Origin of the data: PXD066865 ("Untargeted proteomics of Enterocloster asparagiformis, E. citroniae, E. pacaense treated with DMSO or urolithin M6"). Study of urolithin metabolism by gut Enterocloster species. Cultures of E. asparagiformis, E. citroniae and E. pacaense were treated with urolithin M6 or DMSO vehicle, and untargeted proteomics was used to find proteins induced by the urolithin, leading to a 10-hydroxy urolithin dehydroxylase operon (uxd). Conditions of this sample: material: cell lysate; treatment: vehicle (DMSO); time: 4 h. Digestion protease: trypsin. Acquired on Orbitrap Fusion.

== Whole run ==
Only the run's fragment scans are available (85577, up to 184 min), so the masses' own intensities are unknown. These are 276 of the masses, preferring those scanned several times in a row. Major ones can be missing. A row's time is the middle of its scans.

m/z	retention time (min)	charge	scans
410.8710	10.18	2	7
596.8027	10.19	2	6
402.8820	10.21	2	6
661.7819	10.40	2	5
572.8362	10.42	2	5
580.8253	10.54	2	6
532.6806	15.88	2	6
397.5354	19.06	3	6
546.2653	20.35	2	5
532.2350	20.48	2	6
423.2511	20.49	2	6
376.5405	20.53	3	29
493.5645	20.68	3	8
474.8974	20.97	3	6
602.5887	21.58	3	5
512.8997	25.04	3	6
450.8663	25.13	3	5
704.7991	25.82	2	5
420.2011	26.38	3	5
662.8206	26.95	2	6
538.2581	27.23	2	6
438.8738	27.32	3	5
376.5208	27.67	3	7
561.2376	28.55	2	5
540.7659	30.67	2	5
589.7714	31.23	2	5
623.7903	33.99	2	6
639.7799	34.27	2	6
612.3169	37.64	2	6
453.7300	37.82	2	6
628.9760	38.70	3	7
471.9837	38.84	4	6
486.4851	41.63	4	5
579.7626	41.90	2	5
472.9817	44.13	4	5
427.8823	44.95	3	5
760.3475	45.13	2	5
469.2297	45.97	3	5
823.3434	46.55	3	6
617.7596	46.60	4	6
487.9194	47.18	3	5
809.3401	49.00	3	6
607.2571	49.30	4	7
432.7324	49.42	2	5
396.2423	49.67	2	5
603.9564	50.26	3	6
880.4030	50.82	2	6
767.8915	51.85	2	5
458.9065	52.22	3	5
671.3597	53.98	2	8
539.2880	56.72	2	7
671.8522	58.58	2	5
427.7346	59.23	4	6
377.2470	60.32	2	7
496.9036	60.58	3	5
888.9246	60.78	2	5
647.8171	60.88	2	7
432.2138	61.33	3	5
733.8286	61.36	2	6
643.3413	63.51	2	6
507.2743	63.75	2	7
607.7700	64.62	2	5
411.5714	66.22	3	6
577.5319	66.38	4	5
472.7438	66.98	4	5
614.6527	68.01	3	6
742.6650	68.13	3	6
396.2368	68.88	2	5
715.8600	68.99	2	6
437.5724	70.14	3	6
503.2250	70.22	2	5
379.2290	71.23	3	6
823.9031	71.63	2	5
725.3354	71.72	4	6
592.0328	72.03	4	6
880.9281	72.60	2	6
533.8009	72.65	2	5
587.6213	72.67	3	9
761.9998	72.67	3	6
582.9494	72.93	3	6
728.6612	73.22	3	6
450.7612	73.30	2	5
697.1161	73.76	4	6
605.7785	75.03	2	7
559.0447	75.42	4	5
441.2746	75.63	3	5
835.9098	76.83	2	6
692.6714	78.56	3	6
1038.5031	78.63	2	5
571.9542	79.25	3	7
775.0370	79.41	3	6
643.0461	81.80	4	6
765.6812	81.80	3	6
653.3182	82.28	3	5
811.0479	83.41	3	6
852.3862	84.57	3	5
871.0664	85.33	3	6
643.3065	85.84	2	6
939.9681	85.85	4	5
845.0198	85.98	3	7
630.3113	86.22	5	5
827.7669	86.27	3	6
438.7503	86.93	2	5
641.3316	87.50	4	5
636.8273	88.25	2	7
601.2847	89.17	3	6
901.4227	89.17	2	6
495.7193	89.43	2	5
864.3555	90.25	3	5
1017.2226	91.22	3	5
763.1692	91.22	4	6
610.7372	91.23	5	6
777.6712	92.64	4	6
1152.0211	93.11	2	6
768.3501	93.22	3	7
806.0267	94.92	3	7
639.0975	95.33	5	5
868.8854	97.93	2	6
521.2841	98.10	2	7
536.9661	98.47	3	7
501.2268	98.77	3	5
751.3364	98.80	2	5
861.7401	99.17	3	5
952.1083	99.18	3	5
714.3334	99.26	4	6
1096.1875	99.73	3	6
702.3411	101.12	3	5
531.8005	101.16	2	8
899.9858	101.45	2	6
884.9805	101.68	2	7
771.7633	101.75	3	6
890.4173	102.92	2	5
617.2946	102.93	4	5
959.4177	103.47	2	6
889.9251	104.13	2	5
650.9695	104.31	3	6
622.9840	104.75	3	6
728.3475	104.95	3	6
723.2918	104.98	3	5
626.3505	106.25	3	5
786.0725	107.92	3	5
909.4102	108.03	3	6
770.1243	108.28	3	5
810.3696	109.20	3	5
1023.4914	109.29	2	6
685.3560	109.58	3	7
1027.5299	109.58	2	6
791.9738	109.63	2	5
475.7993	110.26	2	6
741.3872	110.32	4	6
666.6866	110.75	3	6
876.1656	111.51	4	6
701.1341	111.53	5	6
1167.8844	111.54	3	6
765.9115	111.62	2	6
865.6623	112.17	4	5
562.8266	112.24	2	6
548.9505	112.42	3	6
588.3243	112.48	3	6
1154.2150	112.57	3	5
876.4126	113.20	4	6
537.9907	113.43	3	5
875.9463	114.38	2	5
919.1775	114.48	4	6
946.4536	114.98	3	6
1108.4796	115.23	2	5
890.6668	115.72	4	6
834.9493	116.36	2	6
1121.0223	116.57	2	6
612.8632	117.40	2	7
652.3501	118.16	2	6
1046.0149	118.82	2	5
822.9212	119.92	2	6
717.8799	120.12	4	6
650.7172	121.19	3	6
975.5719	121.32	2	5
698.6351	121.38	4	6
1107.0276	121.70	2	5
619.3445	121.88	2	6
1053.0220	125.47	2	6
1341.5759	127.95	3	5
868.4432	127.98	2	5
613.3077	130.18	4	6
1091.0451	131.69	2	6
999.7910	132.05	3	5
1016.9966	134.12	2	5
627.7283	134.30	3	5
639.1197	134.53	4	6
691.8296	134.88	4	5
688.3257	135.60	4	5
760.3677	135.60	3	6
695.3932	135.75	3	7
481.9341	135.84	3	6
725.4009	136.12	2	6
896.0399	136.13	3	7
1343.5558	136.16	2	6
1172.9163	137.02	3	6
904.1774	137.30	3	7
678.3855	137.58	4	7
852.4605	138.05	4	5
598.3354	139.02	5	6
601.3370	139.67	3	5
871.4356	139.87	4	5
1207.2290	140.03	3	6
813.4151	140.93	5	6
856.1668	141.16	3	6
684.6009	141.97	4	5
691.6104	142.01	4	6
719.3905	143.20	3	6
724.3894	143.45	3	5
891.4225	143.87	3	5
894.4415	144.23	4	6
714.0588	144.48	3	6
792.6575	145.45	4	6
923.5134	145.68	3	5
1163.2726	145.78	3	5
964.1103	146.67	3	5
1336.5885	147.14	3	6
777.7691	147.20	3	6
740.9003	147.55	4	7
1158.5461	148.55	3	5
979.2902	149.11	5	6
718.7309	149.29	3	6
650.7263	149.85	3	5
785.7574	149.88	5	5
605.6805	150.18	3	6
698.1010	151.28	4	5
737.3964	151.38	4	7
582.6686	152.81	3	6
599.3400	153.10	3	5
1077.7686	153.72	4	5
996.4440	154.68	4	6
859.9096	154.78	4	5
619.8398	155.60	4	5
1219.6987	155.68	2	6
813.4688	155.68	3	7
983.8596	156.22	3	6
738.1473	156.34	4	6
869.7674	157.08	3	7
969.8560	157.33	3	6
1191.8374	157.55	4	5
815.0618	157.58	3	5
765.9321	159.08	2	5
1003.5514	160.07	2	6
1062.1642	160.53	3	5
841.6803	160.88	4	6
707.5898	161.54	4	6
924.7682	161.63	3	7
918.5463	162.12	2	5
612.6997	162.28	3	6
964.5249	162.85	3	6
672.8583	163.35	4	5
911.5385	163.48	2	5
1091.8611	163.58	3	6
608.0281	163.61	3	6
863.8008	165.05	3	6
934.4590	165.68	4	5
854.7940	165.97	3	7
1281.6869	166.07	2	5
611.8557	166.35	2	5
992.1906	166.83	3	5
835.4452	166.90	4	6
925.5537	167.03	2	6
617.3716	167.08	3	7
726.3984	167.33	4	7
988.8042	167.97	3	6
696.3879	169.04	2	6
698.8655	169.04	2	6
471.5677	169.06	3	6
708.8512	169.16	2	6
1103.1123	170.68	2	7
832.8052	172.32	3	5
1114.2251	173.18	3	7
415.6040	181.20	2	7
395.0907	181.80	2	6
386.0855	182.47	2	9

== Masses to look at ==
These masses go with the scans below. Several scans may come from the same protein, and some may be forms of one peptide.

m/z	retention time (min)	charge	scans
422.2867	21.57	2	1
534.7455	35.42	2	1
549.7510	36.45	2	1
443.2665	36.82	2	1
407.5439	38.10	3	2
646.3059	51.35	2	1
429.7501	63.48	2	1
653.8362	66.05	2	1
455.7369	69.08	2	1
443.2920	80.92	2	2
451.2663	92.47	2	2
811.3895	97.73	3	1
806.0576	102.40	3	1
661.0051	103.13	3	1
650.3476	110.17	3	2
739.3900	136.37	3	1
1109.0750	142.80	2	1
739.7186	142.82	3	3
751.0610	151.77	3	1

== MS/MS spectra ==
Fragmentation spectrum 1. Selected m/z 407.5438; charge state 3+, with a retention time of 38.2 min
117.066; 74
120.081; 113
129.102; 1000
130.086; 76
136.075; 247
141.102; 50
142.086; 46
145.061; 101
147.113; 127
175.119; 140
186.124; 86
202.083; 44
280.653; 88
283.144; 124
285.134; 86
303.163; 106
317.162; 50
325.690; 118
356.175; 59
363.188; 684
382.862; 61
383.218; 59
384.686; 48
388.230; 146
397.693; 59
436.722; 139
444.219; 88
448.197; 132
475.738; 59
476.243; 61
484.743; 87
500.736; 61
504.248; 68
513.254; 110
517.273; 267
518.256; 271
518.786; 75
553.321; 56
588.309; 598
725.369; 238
Leading candidate: GKYFHAEVNR
P(correct): 99%
Other possibilities: n/a
Peak annotations: y1 (175.119), y3 (388.230), y4 (517.273), y5 (588.309), y6 (725.369), y6²⁺ (363.188), y7²⁺ (436.722), y8²⁺ (518.256), b2 (186.124), b5²⁺ (317.162), internal FH (285.134), internal YFH (448.197), Imm-F (120.081), Imm-Y (136.075)

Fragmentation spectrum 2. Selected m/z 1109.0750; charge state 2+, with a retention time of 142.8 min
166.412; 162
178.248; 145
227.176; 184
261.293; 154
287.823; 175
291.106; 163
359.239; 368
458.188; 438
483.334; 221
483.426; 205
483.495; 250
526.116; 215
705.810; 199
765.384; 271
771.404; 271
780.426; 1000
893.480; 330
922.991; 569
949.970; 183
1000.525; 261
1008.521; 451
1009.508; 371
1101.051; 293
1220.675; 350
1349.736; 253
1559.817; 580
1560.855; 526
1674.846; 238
Leading candidate: SLGN[Deamidated]GIDPLEVIDKYGADALR
P(correct): 90%
Other possibilities: n/a
Peak annotations: y3 (359.239), y7 (765.384), y8 (893.480), y9 (1008.521), y11 (1220.675), y14 (1559.817), y14²⁺ (780.426), y15 (1674.846), y17²⁺ (922.991), y14-H2O²⁺ (771.404)

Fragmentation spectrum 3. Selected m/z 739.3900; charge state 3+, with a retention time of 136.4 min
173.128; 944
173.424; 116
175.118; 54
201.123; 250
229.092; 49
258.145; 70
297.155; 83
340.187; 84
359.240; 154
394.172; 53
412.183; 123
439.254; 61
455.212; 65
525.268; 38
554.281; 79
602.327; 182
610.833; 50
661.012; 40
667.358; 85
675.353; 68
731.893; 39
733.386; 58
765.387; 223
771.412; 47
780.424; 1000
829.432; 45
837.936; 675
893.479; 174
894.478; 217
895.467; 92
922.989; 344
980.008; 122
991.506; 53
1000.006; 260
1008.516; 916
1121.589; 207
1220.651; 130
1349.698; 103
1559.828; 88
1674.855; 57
Against scan 2, this peptide measures about 0.99 Da lighter. The peaks in common include that scan's y7, y8, y9, y11, y14, y14²⁺, y15 and y17²⁺.
Leading candidate: SLGNGIDPLEVIDKYGADALR
P(correct): 99%
Other possibilities: n/a
Peak annotations: y1 (175.118), y3 (359.240), y6 (602.327), y7 (765.387), y8 (893.479), y9 (1008.516), y10 (1121.589), y11 (1220.651), y11²⁺ (610.833), y12 (1349.698), y12²⁺ (675.353), y13²⁺ (731.893), y14 (1559.828), y14²⁺ (780.424), y15 (1674.855), y15²⁺ (837.936), y16²⁺ (894.478), y17²⁺ (922.989), y18²⁺ (980.008), b2 (201.123), b3 (258.145), y14-H2O²⁺ (771.412), y15-NH3²⁺ (829.432), y19-NH3²⁺ (1000.006), b5-NH3 (412.183), b6-NH3 (525.268), a2 (173.128), prec-H2O³⁺ (733.386), internal GNG (229.092), internal PLE (340.187), internal IDPL (439.254), internal DPLE (455.212)

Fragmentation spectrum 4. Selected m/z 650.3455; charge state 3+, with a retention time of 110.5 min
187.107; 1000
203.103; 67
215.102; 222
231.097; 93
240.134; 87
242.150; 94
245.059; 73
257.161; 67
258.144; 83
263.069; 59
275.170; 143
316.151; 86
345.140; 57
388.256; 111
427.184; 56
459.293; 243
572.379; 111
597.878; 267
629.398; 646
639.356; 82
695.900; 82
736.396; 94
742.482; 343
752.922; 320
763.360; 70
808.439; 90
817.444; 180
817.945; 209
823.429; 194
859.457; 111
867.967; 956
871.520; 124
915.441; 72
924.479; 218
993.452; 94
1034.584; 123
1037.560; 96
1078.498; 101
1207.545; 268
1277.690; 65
Leading candidate: DVTENLDKYELGIALQK
P(correct): 99%
Other possibilities: n/a
Peak annotations: y2 (275.170), y3 (388.256), y4 (459.293), y5 (572.379), y6 (629.398), y7 (742.482), y8 (871.520), y9 (1034.584), y11²⁺ (639.356), y12²⁺ (695.900), y13²⁺ (752.922), y14²⁺ (817.444), y15²⁺ (867.967), b2 (215.102), b3 (316.151), b8 (915.441), b9 (1078.498), b10 (1207.545), y2-H2O (257.161), y2-NH3 (258.144), y14-H2O²⁺ (808.439), y15-NH3²⁺ (859.457), b4-H2O (427.184), a2 (187.107), internal TE-CO (203.103), internal TE (231.097), internal LQ (242.150), internal TEN (345.140), y14²⁺ 13C (817.945)

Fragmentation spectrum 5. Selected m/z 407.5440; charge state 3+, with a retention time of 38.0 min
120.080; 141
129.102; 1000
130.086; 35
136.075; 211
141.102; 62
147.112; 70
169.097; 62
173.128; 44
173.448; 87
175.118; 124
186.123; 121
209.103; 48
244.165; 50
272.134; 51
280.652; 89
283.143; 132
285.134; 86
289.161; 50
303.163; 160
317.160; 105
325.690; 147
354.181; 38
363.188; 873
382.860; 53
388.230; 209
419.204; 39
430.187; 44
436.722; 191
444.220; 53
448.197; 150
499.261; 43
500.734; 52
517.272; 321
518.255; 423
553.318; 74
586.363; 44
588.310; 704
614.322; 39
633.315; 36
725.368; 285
The same precursor as scan 1 and at about the same time. The peaks in common include scan 1's y1, y3, y4, y5, y6, y6²⁺, y7²⁺ and y8²⁺.
Leading candidate: GKYFHAEVNR
P(correct): 99%
Other possibilities: n/a
Peak annotations: y1 (175.118), y2 (289.161), y3 (388.230), y4 (517.272), y5 (588.310), y6 (725.368), y6²⁺ (363.188), y7²⁺ (436.722), y8²⁺ (518.255), b2 (186.123), b5 (633.315), b5²⁺ (317.160), y2-NH3 (272.134), y4-H2O (499.261), y6-H2O²⁺ (354.181), b2-NH3 (169.097), internal HA (209.103), internal FH (285.134), internal YFH (448.197), Imm-F (120.080), Imm-Y (136.075)

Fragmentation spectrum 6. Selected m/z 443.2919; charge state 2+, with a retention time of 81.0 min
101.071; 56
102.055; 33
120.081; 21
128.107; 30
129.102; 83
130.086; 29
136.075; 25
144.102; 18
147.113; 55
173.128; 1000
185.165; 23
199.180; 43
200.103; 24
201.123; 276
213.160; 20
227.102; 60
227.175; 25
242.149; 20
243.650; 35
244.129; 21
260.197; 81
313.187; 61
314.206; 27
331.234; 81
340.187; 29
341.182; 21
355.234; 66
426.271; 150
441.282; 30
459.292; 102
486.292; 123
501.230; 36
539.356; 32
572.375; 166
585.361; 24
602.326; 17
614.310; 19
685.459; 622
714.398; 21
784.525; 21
Leading candidate: TVLIQALK
P(correct): 99%
Other possibilities: n/a
Peak annotations: y1 (147.113), y2 (260.197), y3 (331.234), y4 (459.292), y5 (572.375), y6 (685.459), y7 (784.525), b2 (201.123), b3 (314.206), y1-H2O (129.102), y1-NH3 (130.086), y4-H2O (441.282), a2 (173.128), internal VL-CO (185.165), internal LI-CO (199.180), internal QA (200.103), internal VL (213.160), internal LI (227.175), internal IQ (242.149), internal IQA (313.187), internal LIQ (355.234), internal LIQA (426.271), Imm-Q (101.071)

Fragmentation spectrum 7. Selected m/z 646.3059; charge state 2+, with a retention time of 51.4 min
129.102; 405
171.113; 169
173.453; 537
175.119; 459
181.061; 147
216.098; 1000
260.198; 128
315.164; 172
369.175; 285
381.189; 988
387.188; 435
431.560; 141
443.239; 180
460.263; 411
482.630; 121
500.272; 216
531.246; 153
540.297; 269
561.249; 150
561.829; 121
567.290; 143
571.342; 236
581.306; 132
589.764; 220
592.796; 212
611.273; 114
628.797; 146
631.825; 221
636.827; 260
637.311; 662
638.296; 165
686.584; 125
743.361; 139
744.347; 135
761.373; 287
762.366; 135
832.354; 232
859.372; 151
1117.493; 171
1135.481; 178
Leading candidate: LGSSADWDRER
P(correct): 75%
Other possibilities: n/a
Peak annotations: y1 (175.119), y3 (460.263), y5 (761.373), y5²⁺ (381.189), y9²⁺ (561.249), y10²⁺ (589.764), b2 (171.113), b6 (531.246), b8 (832.354), b10 (1117.493), y3-NH3 (443.239), y5-H2O (743.361), y5-NH3 (744.347), y6-NH3 (859.372), prec-H2O²⁺ (637.311)

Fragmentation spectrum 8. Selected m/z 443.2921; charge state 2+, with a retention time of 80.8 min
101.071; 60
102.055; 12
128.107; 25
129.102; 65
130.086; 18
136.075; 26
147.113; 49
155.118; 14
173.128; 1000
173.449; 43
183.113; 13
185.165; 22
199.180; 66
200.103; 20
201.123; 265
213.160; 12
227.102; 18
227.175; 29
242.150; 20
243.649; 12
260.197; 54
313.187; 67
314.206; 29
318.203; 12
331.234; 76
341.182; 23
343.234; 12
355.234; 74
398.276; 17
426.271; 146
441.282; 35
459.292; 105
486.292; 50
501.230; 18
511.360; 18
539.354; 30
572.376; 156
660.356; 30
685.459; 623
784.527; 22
Same precursor as scan 6 and at about the same time. Shared peaks include scan 6's b3, y1, y2, y3, y4, y5, y6 and y7.
Leading candidate: TVLIQALK
P(correct): 99%
Other possibilities: n/a
Peak annotations: y1 (147.113), y2 (260.197), y3 (331.234), y4 (459.292), y5 (572.376), y6 (685.459), y6²⁺ (343.234), y7 (784.527), b2 (201.123), b3 (314.206), y1-H2O (129.102), y1-NH3 (130.086), y4-H2O (441.282), b2-H2O (183.113), a2 (173.128), internal VL-CO (185.165), internal LI-CO (199.180), internal QA (200.103), internal VL (213.160), internal LI (227.175), internal IQ (242.150), internal IQA (313.187), internal LIQ (355.234), internal LIQA (426.271), Imm-Q (101.071)

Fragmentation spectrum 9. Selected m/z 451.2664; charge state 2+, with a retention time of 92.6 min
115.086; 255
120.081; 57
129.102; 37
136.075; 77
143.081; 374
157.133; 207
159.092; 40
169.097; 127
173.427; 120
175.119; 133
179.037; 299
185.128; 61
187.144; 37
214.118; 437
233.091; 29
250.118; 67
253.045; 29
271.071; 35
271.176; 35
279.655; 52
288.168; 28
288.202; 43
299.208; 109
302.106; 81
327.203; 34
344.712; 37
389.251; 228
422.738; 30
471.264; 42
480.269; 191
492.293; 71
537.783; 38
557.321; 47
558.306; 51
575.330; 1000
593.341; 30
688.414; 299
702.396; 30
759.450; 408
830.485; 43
Leading candidate: AAAIWTLR
P(correct): 99%
Other possibilities: n/a
Peak annotations: y1 (175.119), y2 (288.202), y3 (389.251), y4 (575.330), y4²⁺ (288.168), y5 (688.414), y5²⁺ (344.712), y6 (759.450), y7 (830.485), b2 (143.081), b3 (214.118), b4 (327.203), y2-NH3 (271.176), y4-H2O (557.321), y4-NH3 (558.306), y4-NH3²⁺ (279.655), a2 (115.086), a4 (299.208), internal AI-CO (157.133), internal AI (185.128), Imm-W (159.092)

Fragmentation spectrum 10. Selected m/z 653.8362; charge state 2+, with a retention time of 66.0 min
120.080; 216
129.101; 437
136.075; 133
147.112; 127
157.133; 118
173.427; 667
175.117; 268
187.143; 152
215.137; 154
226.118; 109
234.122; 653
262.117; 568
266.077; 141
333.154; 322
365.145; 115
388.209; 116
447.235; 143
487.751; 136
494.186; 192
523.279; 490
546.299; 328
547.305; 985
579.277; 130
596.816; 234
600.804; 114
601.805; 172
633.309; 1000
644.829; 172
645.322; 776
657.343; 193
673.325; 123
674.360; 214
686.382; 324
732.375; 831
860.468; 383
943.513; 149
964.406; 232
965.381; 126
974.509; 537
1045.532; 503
Leading candidate: NFANKVWNASR
P(correct): 99%
Other possibilities: n/a
Peak annotations: y1 (175.117), y4 (447.235), y5 (633.309), y6 (732.375), y7 (860.468), y8 (974.509), y9²⁺ (523.279), y10²⁺ (596.816), b2 (262.117), b3 (333.154), b6 (674.360), b8²⁺ (487.751), b9 (1045.532), b6-NH3 (657.343), a2 (234.122), prec-H2O²⁺ (644.829), prec-NH3²⁺ (645.322), Imm-F (120.080)

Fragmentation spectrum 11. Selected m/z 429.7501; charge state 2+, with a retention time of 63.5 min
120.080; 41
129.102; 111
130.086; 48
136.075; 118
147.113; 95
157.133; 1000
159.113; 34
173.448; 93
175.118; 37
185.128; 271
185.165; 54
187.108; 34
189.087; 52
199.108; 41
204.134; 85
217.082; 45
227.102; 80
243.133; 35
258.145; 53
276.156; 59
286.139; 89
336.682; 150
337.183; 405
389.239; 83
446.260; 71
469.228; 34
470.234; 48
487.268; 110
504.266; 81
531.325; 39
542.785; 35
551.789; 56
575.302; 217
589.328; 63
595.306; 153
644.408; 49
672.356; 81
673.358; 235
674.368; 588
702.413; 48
Leading candidate: AIVADLEK
P(correct): 99%
Other possibilities: n/a
Peak annotations: y1 (147.113), y2 (276.156), y3 (389.239), y4 (504.266), y5 (575.302), y6 (674.368), b2 (185.128), y1-H2O (129.102), y1-NH3 (130.086), y2-H2O (258.145), a2 (157.133), internal LE (243.133), internal VAD (286.139)

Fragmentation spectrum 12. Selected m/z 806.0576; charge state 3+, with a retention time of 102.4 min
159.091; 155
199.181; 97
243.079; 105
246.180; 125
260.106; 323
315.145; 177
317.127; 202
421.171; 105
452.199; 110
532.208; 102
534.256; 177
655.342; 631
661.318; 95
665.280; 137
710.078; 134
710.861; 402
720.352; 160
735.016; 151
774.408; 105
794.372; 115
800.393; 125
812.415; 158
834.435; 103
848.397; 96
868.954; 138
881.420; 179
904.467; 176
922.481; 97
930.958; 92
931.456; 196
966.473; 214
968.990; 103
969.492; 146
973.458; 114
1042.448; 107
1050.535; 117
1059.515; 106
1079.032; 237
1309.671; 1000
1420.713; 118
Leading candidate: MQGYEALWQPGTDHAAIATEVK
P(correct): 90%
Other possibilities: n/a
Peak annotations: y2 (246.180), y13 (1309.671), y13²⁺ (655.342), y15²⁺ (812.415), y16²⁺ (868.954), y17²⁺ (904.467), y18²⁺ (968.990), y20²⁺ (1079.032), b2 (260.106), b3 (317.127), y14-NH3 (1420.713), y14-NH3²⁺ (710.861), b2-NH3 (243.079), internal WQ (315.145), internal GYEA (421.171), Imm-W (159.091), y18²⁺ 13C (969.492)

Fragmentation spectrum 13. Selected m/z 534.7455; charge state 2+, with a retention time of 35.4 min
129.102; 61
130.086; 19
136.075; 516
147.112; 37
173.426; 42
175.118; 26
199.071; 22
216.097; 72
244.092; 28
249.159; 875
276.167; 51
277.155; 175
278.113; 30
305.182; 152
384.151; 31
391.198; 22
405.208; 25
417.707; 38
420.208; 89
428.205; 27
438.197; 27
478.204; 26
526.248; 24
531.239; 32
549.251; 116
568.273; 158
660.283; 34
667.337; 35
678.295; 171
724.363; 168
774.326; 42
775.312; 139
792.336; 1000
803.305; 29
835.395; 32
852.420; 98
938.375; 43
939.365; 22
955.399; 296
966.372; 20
Leading candidate: LYNEEDGTK
P(correct): 99%
Other possibilities: n/a
Peak annotations: y1 (147.112), y3 (305.182), y4 (420.208), y5 (549.251), y6 (678.295), y7 (792.336), y8 (955.399), y8²⁺ (478.204), b2 (277.155), b3 (391.198), y1-H2O (129.102), y1-NH3 (130.086), y5-H2O (531.239), y6-H2O (660.283), y7-H2O (774.326), y7-NH3 (775.312), y8-NH3 (938.375), a2 (249.159), internal NE (244.092), internal YN (278.113), Imm-Y (136.075)
Probably mixed in: TNQGVYETR, 2+, precursor 534.26. Ions: y1 (175.118), b2 (216.097), y2 (276.167), y3 (405.208), y4 (568.273), y5 (667.337), y6 (724.363), y7 (852.420)

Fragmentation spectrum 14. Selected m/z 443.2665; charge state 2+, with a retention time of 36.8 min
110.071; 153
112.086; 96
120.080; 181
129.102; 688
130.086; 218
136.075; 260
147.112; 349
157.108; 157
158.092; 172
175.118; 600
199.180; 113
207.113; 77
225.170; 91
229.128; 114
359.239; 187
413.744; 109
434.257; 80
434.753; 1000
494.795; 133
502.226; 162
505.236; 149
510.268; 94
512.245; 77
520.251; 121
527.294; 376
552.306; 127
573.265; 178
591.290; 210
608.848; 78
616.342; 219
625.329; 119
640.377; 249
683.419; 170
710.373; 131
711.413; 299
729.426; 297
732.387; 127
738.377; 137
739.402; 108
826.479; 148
Leading candidate: RLAGELAR
P(correct): 90%
Other possibilities: n/a
Peak annotations: y1 (175.118), y3 (359.239), y6 (616.342), y7 (729.426), b5 (527.294), b6 (640.377), b7 (711.413), y1-H2O (157.108), y1-NH3 (158.092), y2-NH3 (229.128), b5-NH3 (510.268), a7 (683.419), prec-H2O²⁺ (434.257), prec-NH3²⁺ (434.753), Imm-R-NH3 (112.086)

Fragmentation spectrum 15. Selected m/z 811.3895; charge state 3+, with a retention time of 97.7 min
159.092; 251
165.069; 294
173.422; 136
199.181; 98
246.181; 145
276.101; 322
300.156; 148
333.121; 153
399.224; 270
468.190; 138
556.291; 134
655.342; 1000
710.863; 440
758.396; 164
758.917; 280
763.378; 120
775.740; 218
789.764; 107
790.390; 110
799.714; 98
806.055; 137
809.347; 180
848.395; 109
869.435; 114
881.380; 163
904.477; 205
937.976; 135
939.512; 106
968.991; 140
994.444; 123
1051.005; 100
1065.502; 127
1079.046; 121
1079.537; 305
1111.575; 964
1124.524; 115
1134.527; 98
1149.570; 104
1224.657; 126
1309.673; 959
Relative to scan 12, this peptide measures about 16.00 Da heavier. Shared peaks include scan 12's y2, y13, y13²⁺, y17²⁺, y18²⁺ and y20²⁺. Moved by the same mass: that scan's b2 to 276.101, b3 to 333.121.
Leading candidate: M[Oxidation]QGYEALWQPGTDHAAIATEVK
P(correct): 90%
Other possibilities: n/a
Peak annotations: y2 (246.181), y9 (939.512), y13 (1309.673), y13²⁺ (655.342), y17²⁺ (904.477), y18²⁺ (968.991), y20²⁺ (1079.046), b2 (276.101), b3 (333.121), b7 (809.347), y14-NH3²⁺ (710.863), b21-H2O²⁺ (1134.527), Imm-W (159.092)

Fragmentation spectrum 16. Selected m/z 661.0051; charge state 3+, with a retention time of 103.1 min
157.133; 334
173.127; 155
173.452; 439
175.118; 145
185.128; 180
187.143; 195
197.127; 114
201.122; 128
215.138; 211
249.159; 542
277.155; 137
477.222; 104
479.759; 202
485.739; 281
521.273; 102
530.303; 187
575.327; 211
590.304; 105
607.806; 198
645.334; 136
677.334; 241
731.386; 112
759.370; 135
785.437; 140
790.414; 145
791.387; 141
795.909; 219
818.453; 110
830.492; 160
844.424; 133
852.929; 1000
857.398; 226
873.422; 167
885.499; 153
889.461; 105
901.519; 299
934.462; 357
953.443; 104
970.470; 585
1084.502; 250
Compared with scan 9, this peptide measures about 1079.48 Da heavier. The peaks in common include scan 9's y1, y4 and y7.
Leading candidate: LYNEDDTTKAAAIWTLR
P(correct): 99%
Other possibilities: n/a
Peak annotations: y1 (175.118), y4 (575.327), y7 (830.492), y8 (901.519), y13²⁺ (731.386), y14²⁺ (795.909), y15²⁺ (852.929), y16²⁺ (934.462), b2 (277.155), y15-NH3²⁺ (844.424), a2 (249.159)
Probably mixed in: AILTSELGINPNNDGNAIR, 3+, precursor 661.35. Ions: b2 (185.128), y5 (530.303), y6 (645.334), y7 (759.370), b8 (785.437), y9 (970.470)

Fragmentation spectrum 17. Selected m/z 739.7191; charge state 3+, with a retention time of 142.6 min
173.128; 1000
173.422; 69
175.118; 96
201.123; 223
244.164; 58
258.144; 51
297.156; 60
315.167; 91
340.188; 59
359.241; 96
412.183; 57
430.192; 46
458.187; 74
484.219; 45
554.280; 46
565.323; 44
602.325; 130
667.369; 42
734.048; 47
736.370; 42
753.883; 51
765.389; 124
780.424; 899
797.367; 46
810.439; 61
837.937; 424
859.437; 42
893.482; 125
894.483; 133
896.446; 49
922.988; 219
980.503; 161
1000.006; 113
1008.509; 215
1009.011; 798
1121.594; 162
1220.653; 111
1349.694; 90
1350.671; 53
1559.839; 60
Same neutral mass as scan 2, at another charge and at about the same time. The peaks in common include scan 2's y3, y7, y8, y9, y11, y14, y14²⁺ and y17²⁺.
Leading candidate: SLGN[Deamidated]GIDPLEVIDKYGADALR
P(correct): 99%
Other possibilities: n/a
Peak annotations: y1 (175.118), y3 (359.241), y6 (602.325), y7 (765.389), y8 (893.482), y9 (1008.509), y10 (1121.594), y11 (1220.653), y12 (1349.694), y14 (1559.839), y14²⁺ (780.424), y15²⁺ (837.937), y16²⁺ (894.483), y17²⁺ (922.988), y18²⁺ (980.503), y19²⁺ (1009.011), b2 (201.123), b3 (258.144), b5 (430.192), y19-H2O²⁺ (1000.006), b5-H2O (412.183), a2 (173.128), prec-NH3³⁺ (734.048), internal PLE (340.188), internal PLEVID (667.369)

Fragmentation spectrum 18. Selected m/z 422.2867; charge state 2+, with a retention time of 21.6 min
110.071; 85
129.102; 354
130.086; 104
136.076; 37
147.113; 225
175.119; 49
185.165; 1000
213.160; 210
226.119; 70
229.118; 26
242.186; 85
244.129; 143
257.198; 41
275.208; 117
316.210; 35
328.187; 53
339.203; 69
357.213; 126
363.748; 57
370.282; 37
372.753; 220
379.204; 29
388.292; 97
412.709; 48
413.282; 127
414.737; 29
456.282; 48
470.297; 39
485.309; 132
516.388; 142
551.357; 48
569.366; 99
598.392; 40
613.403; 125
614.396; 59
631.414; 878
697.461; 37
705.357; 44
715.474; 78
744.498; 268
Leading candidate: VIDKLKK
P(correct): 99%
Other possibilities: n/a
Peak annotations: y1 (147.113), y2 (275.208), y3 (388.292), y4 (516.388), y5 (631.414), y5²⁺ (316.210), y6 (744.498), y6²⁺ (372.753), b2 (213.160), b3 (328.187), b4 (456.282), b5 (569.366), b6 (697.461), y1-H2O (129.102), y1-NH3 (130.086), y2-H2O (257.198), y3-H2O (370.282), y5-H2O (613.403), y6-H2O²⁺ (363.748), b5-H2O (551.357), a2 (185.165), prec-H2O²⁺ (413.282), internal ID (229.118), internal KL (242.186), internal DK (244.129), internal IDK (357.213), internal IDKL (470.297), internal DKLK (485.309)

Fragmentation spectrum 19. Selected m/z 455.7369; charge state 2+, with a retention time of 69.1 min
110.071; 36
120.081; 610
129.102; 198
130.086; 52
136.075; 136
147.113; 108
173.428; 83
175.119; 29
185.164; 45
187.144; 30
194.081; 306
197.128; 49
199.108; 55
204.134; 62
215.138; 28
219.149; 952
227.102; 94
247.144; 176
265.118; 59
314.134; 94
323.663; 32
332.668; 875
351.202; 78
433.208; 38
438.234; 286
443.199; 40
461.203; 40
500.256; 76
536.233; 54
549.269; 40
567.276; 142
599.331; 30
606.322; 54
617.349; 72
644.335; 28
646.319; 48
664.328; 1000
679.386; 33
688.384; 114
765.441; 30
Leading candidate: FVPESFGK
P(correct): 99%
Other possibilities: n/a
Peak annotations: y1 (147.113), y2 (204.134), y3 (351.202), y4 (438.234), y5 (567.276), y6 (664.328), y6²⁺ (332.668), b2 (247.144), y1-H2O (129.102), y1-NH3 (130.086), y5-H2O (549.269), y6-H2O (646.319), y6-H2O²⁺ (323.663), a2 (219.149), internal VP (197.128), internal PE-CO (199.108), internal PE (227.102), internal PES (314.134), internal PESF (461.203), Imm-F (120.081)

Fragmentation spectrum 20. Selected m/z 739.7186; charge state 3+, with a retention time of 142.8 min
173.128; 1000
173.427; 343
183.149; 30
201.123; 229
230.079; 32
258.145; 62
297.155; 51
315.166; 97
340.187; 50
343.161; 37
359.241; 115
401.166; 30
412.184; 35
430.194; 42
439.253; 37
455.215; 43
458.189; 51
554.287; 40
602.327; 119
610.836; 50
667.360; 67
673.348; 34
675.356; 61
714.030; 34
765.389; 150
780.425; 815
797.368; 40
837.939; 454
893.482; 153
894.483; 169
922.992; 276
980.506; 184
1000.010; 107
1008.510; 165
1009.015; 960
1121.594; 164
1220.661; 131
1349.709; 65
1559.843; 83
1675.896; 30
The same neutral mass as scan 2, at another charge and at about the same time. Recurring here: scan 2's y3, y7, y8, y9, y11, y14, y14²⁺ and y17²⁺.
Leading candidate: SLGN[Deamidated]GIDPLEVIDKYGADALR
P(correct): 99%
Other possibilities: n/a
Peak annotations: y3 (359.241), y6 (602.327), y7 (765.389), y8 (893.482), y9 (1008.510), y10 (1121.594), y11 (1220.661), y11²⁺ (610.836), y12 (1349.709), y12²⁺ (675.356), y14 (1559.843), y14²⁺ (780.425), y15²⁺ (837.939), y16²⁺ (894.483), y17²⁺ (922.992), y18²⁺ (980.506), y19²⁺ (1009.015), b2 (201.123), b3 (258.145), b5 (430.194), y19-H2O²⁺ (1000.010), b5-H2O (412.184), a2 (173.128), internal GN[Deamidated]G (230.079), internal PLE (340.187), internal LGN[Deamidated]G (343.161), internal N[Deamidated]GID (401.166), internal IDPL (439.253), internal DPLE (455.215)

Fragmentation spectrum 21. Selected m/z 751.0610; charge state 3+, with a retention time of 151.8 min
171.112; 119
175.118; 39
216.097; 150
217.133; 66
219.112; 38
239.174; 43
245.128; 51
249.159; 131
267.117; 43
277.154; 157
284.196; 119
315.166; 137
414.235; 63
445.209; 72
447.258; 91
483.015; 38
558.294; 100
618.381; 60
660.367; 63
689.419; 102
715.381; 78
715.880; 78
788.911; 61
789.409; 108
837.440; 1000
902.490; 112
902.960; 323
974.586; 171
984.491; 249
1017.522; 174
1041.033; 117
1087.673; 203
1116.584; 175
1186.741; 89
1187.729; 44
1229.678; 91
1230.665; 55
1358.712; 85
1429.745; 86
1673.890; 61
Leading candidate: AVIYMPFAELVDIEKEVER
P(correct): 99%
Other possibilities: n/a
Peak annotations: y1 (175.118), y5 (660.367), y6 (789.409), y7 (902.490), y8 (1017.522), y9 (1116.584), y10 (1229.678), y11 (1358.712), y12 (1429.745), y12²⁺ (715.381), y13²⁺ (788.911), y14 (1673.890), y14²⁺ (837.440), y15²⁺ (902.960), y16²⁺ (984.491), y17²⁺ (1041.033), b2 (171.112), b3 (284.196), b4 (447.258), internal PF-CO (217.133), internal FA (219.112), internal PF (245.128), internal IY-CO (249.159), internal IY (277.154), internal PFAE (445.209), internal PFAEL (558.294), y12²⁺ 13C (715.880)
Probably mixed in: TNVVLATLAGLTSLK, 2+, precursor 750.95. Ions: b2 (216.097), b3 (315.166), b4 (414.235), y6 (618.381), y7 (689.419), y10 (974.586), y11 (1087.673), y12 (1186.741)

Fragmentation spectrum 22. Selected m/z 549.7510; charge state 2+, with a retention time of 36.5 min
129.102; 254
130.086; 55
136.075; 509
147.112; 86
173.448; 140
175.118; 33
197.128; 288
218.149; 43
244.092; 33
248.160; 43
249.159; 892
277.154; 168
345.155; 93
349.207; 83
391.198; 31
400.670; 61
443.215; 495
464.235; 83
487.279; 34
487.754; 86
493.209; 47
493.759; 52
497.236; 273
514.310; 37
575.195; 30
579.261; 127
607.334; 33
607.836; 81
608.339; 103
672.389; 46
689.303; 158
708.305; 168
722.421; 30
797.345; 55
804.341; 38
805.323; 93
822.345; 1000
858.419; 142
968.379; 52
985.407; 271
Leading candidate: LYNEDDTTK
P(correct): 99%
Other possibilities: n/a
Peak annotations: y1 (147.112), y2 (248.160), y3 (349.207), y4 (464.235), y5 (579.261), y6 (708.305), y7 (822.345), y8 (985.407), y8²⁺ (493.209), b2 (277.154), b3 (391.198), y1-H2O (129.102), y1-NH3 (130.086), y7-H2O (804.341), y7-NH3 (805.323), y8-NH3 (968.379), a2 (249.159), internal NE (244.092), Imm-Y (136.075)

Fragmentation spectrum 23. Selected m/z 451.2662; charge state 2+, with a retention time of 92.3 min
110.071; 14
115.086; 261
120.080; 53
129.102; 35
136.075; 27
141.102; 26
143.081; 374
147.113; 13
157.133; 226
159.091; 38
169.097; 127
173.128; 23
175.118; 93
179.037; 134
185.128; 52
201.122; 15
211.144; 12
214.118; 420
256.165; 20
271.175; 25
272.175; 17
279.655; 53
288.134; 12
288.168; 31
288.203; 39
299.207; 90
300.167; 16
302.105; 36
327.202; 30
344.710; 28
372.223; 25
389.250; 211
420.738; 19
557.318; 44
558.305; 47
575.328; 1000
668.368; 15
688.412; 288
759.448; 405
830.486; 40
The same precursor as scan 9 and at about the same time. Shared peaks include that scan's y2, y3, y4, y4²⁺, y5, y5²⁺, y6 and y7.
Leading candidate: AAAIWTLR
P(correct): 99%
Other possibilities: n/a
Peak annotations: y1 (175.118), y2 (288.203), y3 (389.250), y4 (575.328), y4²⁺ (288.168), y5 (688.412), y5²⁺ (344.710), y6 (759.448), y7 (830.486), b2 (143.081), b3 (214.118), b4 (327.202), y2-NH3 (271.175), y3-NH3 (372.223), y4-H2O (557.318), y4-NH3 (558.305), y4-NH3²⁺ (279.655), a2 (115.086), a4 (299.207), internal AI-CO (157.133), internal AI (185.128), internal AAI (256.165), internal IW-CO (272.175), internal WT (288.134), internal IW (300.167), Imm-W (159.091)

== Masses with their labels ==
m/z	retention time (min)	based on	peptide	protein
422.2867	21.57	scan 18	VIDKLKK	valS
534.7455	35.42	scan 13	LYNEEDGTK	valS
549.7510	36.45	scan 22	LYNEDDTTK	a variant or close relative of valS
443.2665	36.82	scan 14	RLAGELAR	valS
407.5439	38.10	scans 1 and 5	GKYFHAEVNR	valS
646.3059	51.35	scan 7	LGSSADWDRER (uncertain)	valS, if the peptide is right
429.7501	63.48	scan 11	AIVADLEK	a variant or close relative of valS
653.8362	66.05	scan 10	NFANKVWNASR	valS
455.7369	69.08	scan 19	FVPESFGK	valS
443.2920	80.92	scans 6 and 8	TVLIQALK	valS
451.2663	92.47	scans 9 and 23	AAAIWTLR	valS
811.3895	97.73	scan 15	M[Oxidation]QGYEALWQPGTDHAAIATEVK	valS
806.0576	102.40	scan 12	MQGYEALWQPGTDHAAIATEVK	valS
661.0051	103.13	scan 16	LYNEDDTTKAAAIWTLR	a variant or close relative of valS
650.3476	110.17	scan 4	DVTENLDKYELGIALQK	valS
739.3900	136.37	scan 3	SLGNGIDPLEVIDKYGADALR	valS
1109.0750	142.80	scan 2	SLGN[Deamidated]GIDPLEVIDKYGADALR	valS
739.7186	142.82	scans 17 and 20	SLGN[Deamidated]GIDPLEVIDKYGADALR	valS
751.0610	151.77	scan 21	AVIYMPFAELVDIEKEVER	valS

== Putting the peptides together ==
- Scans 1, 2, 3, 4, 5, 6, 8, 9, 10, 11, 12, 13, 14, 15, 16, 17, 18, 19, 20, 21, 22 and 23: 15 peptides of Valine--tRNA ligase (valS, A0ABV2FQW5, Enterocloster citroniae) or of its close relatives. Scan 7 may belong here too.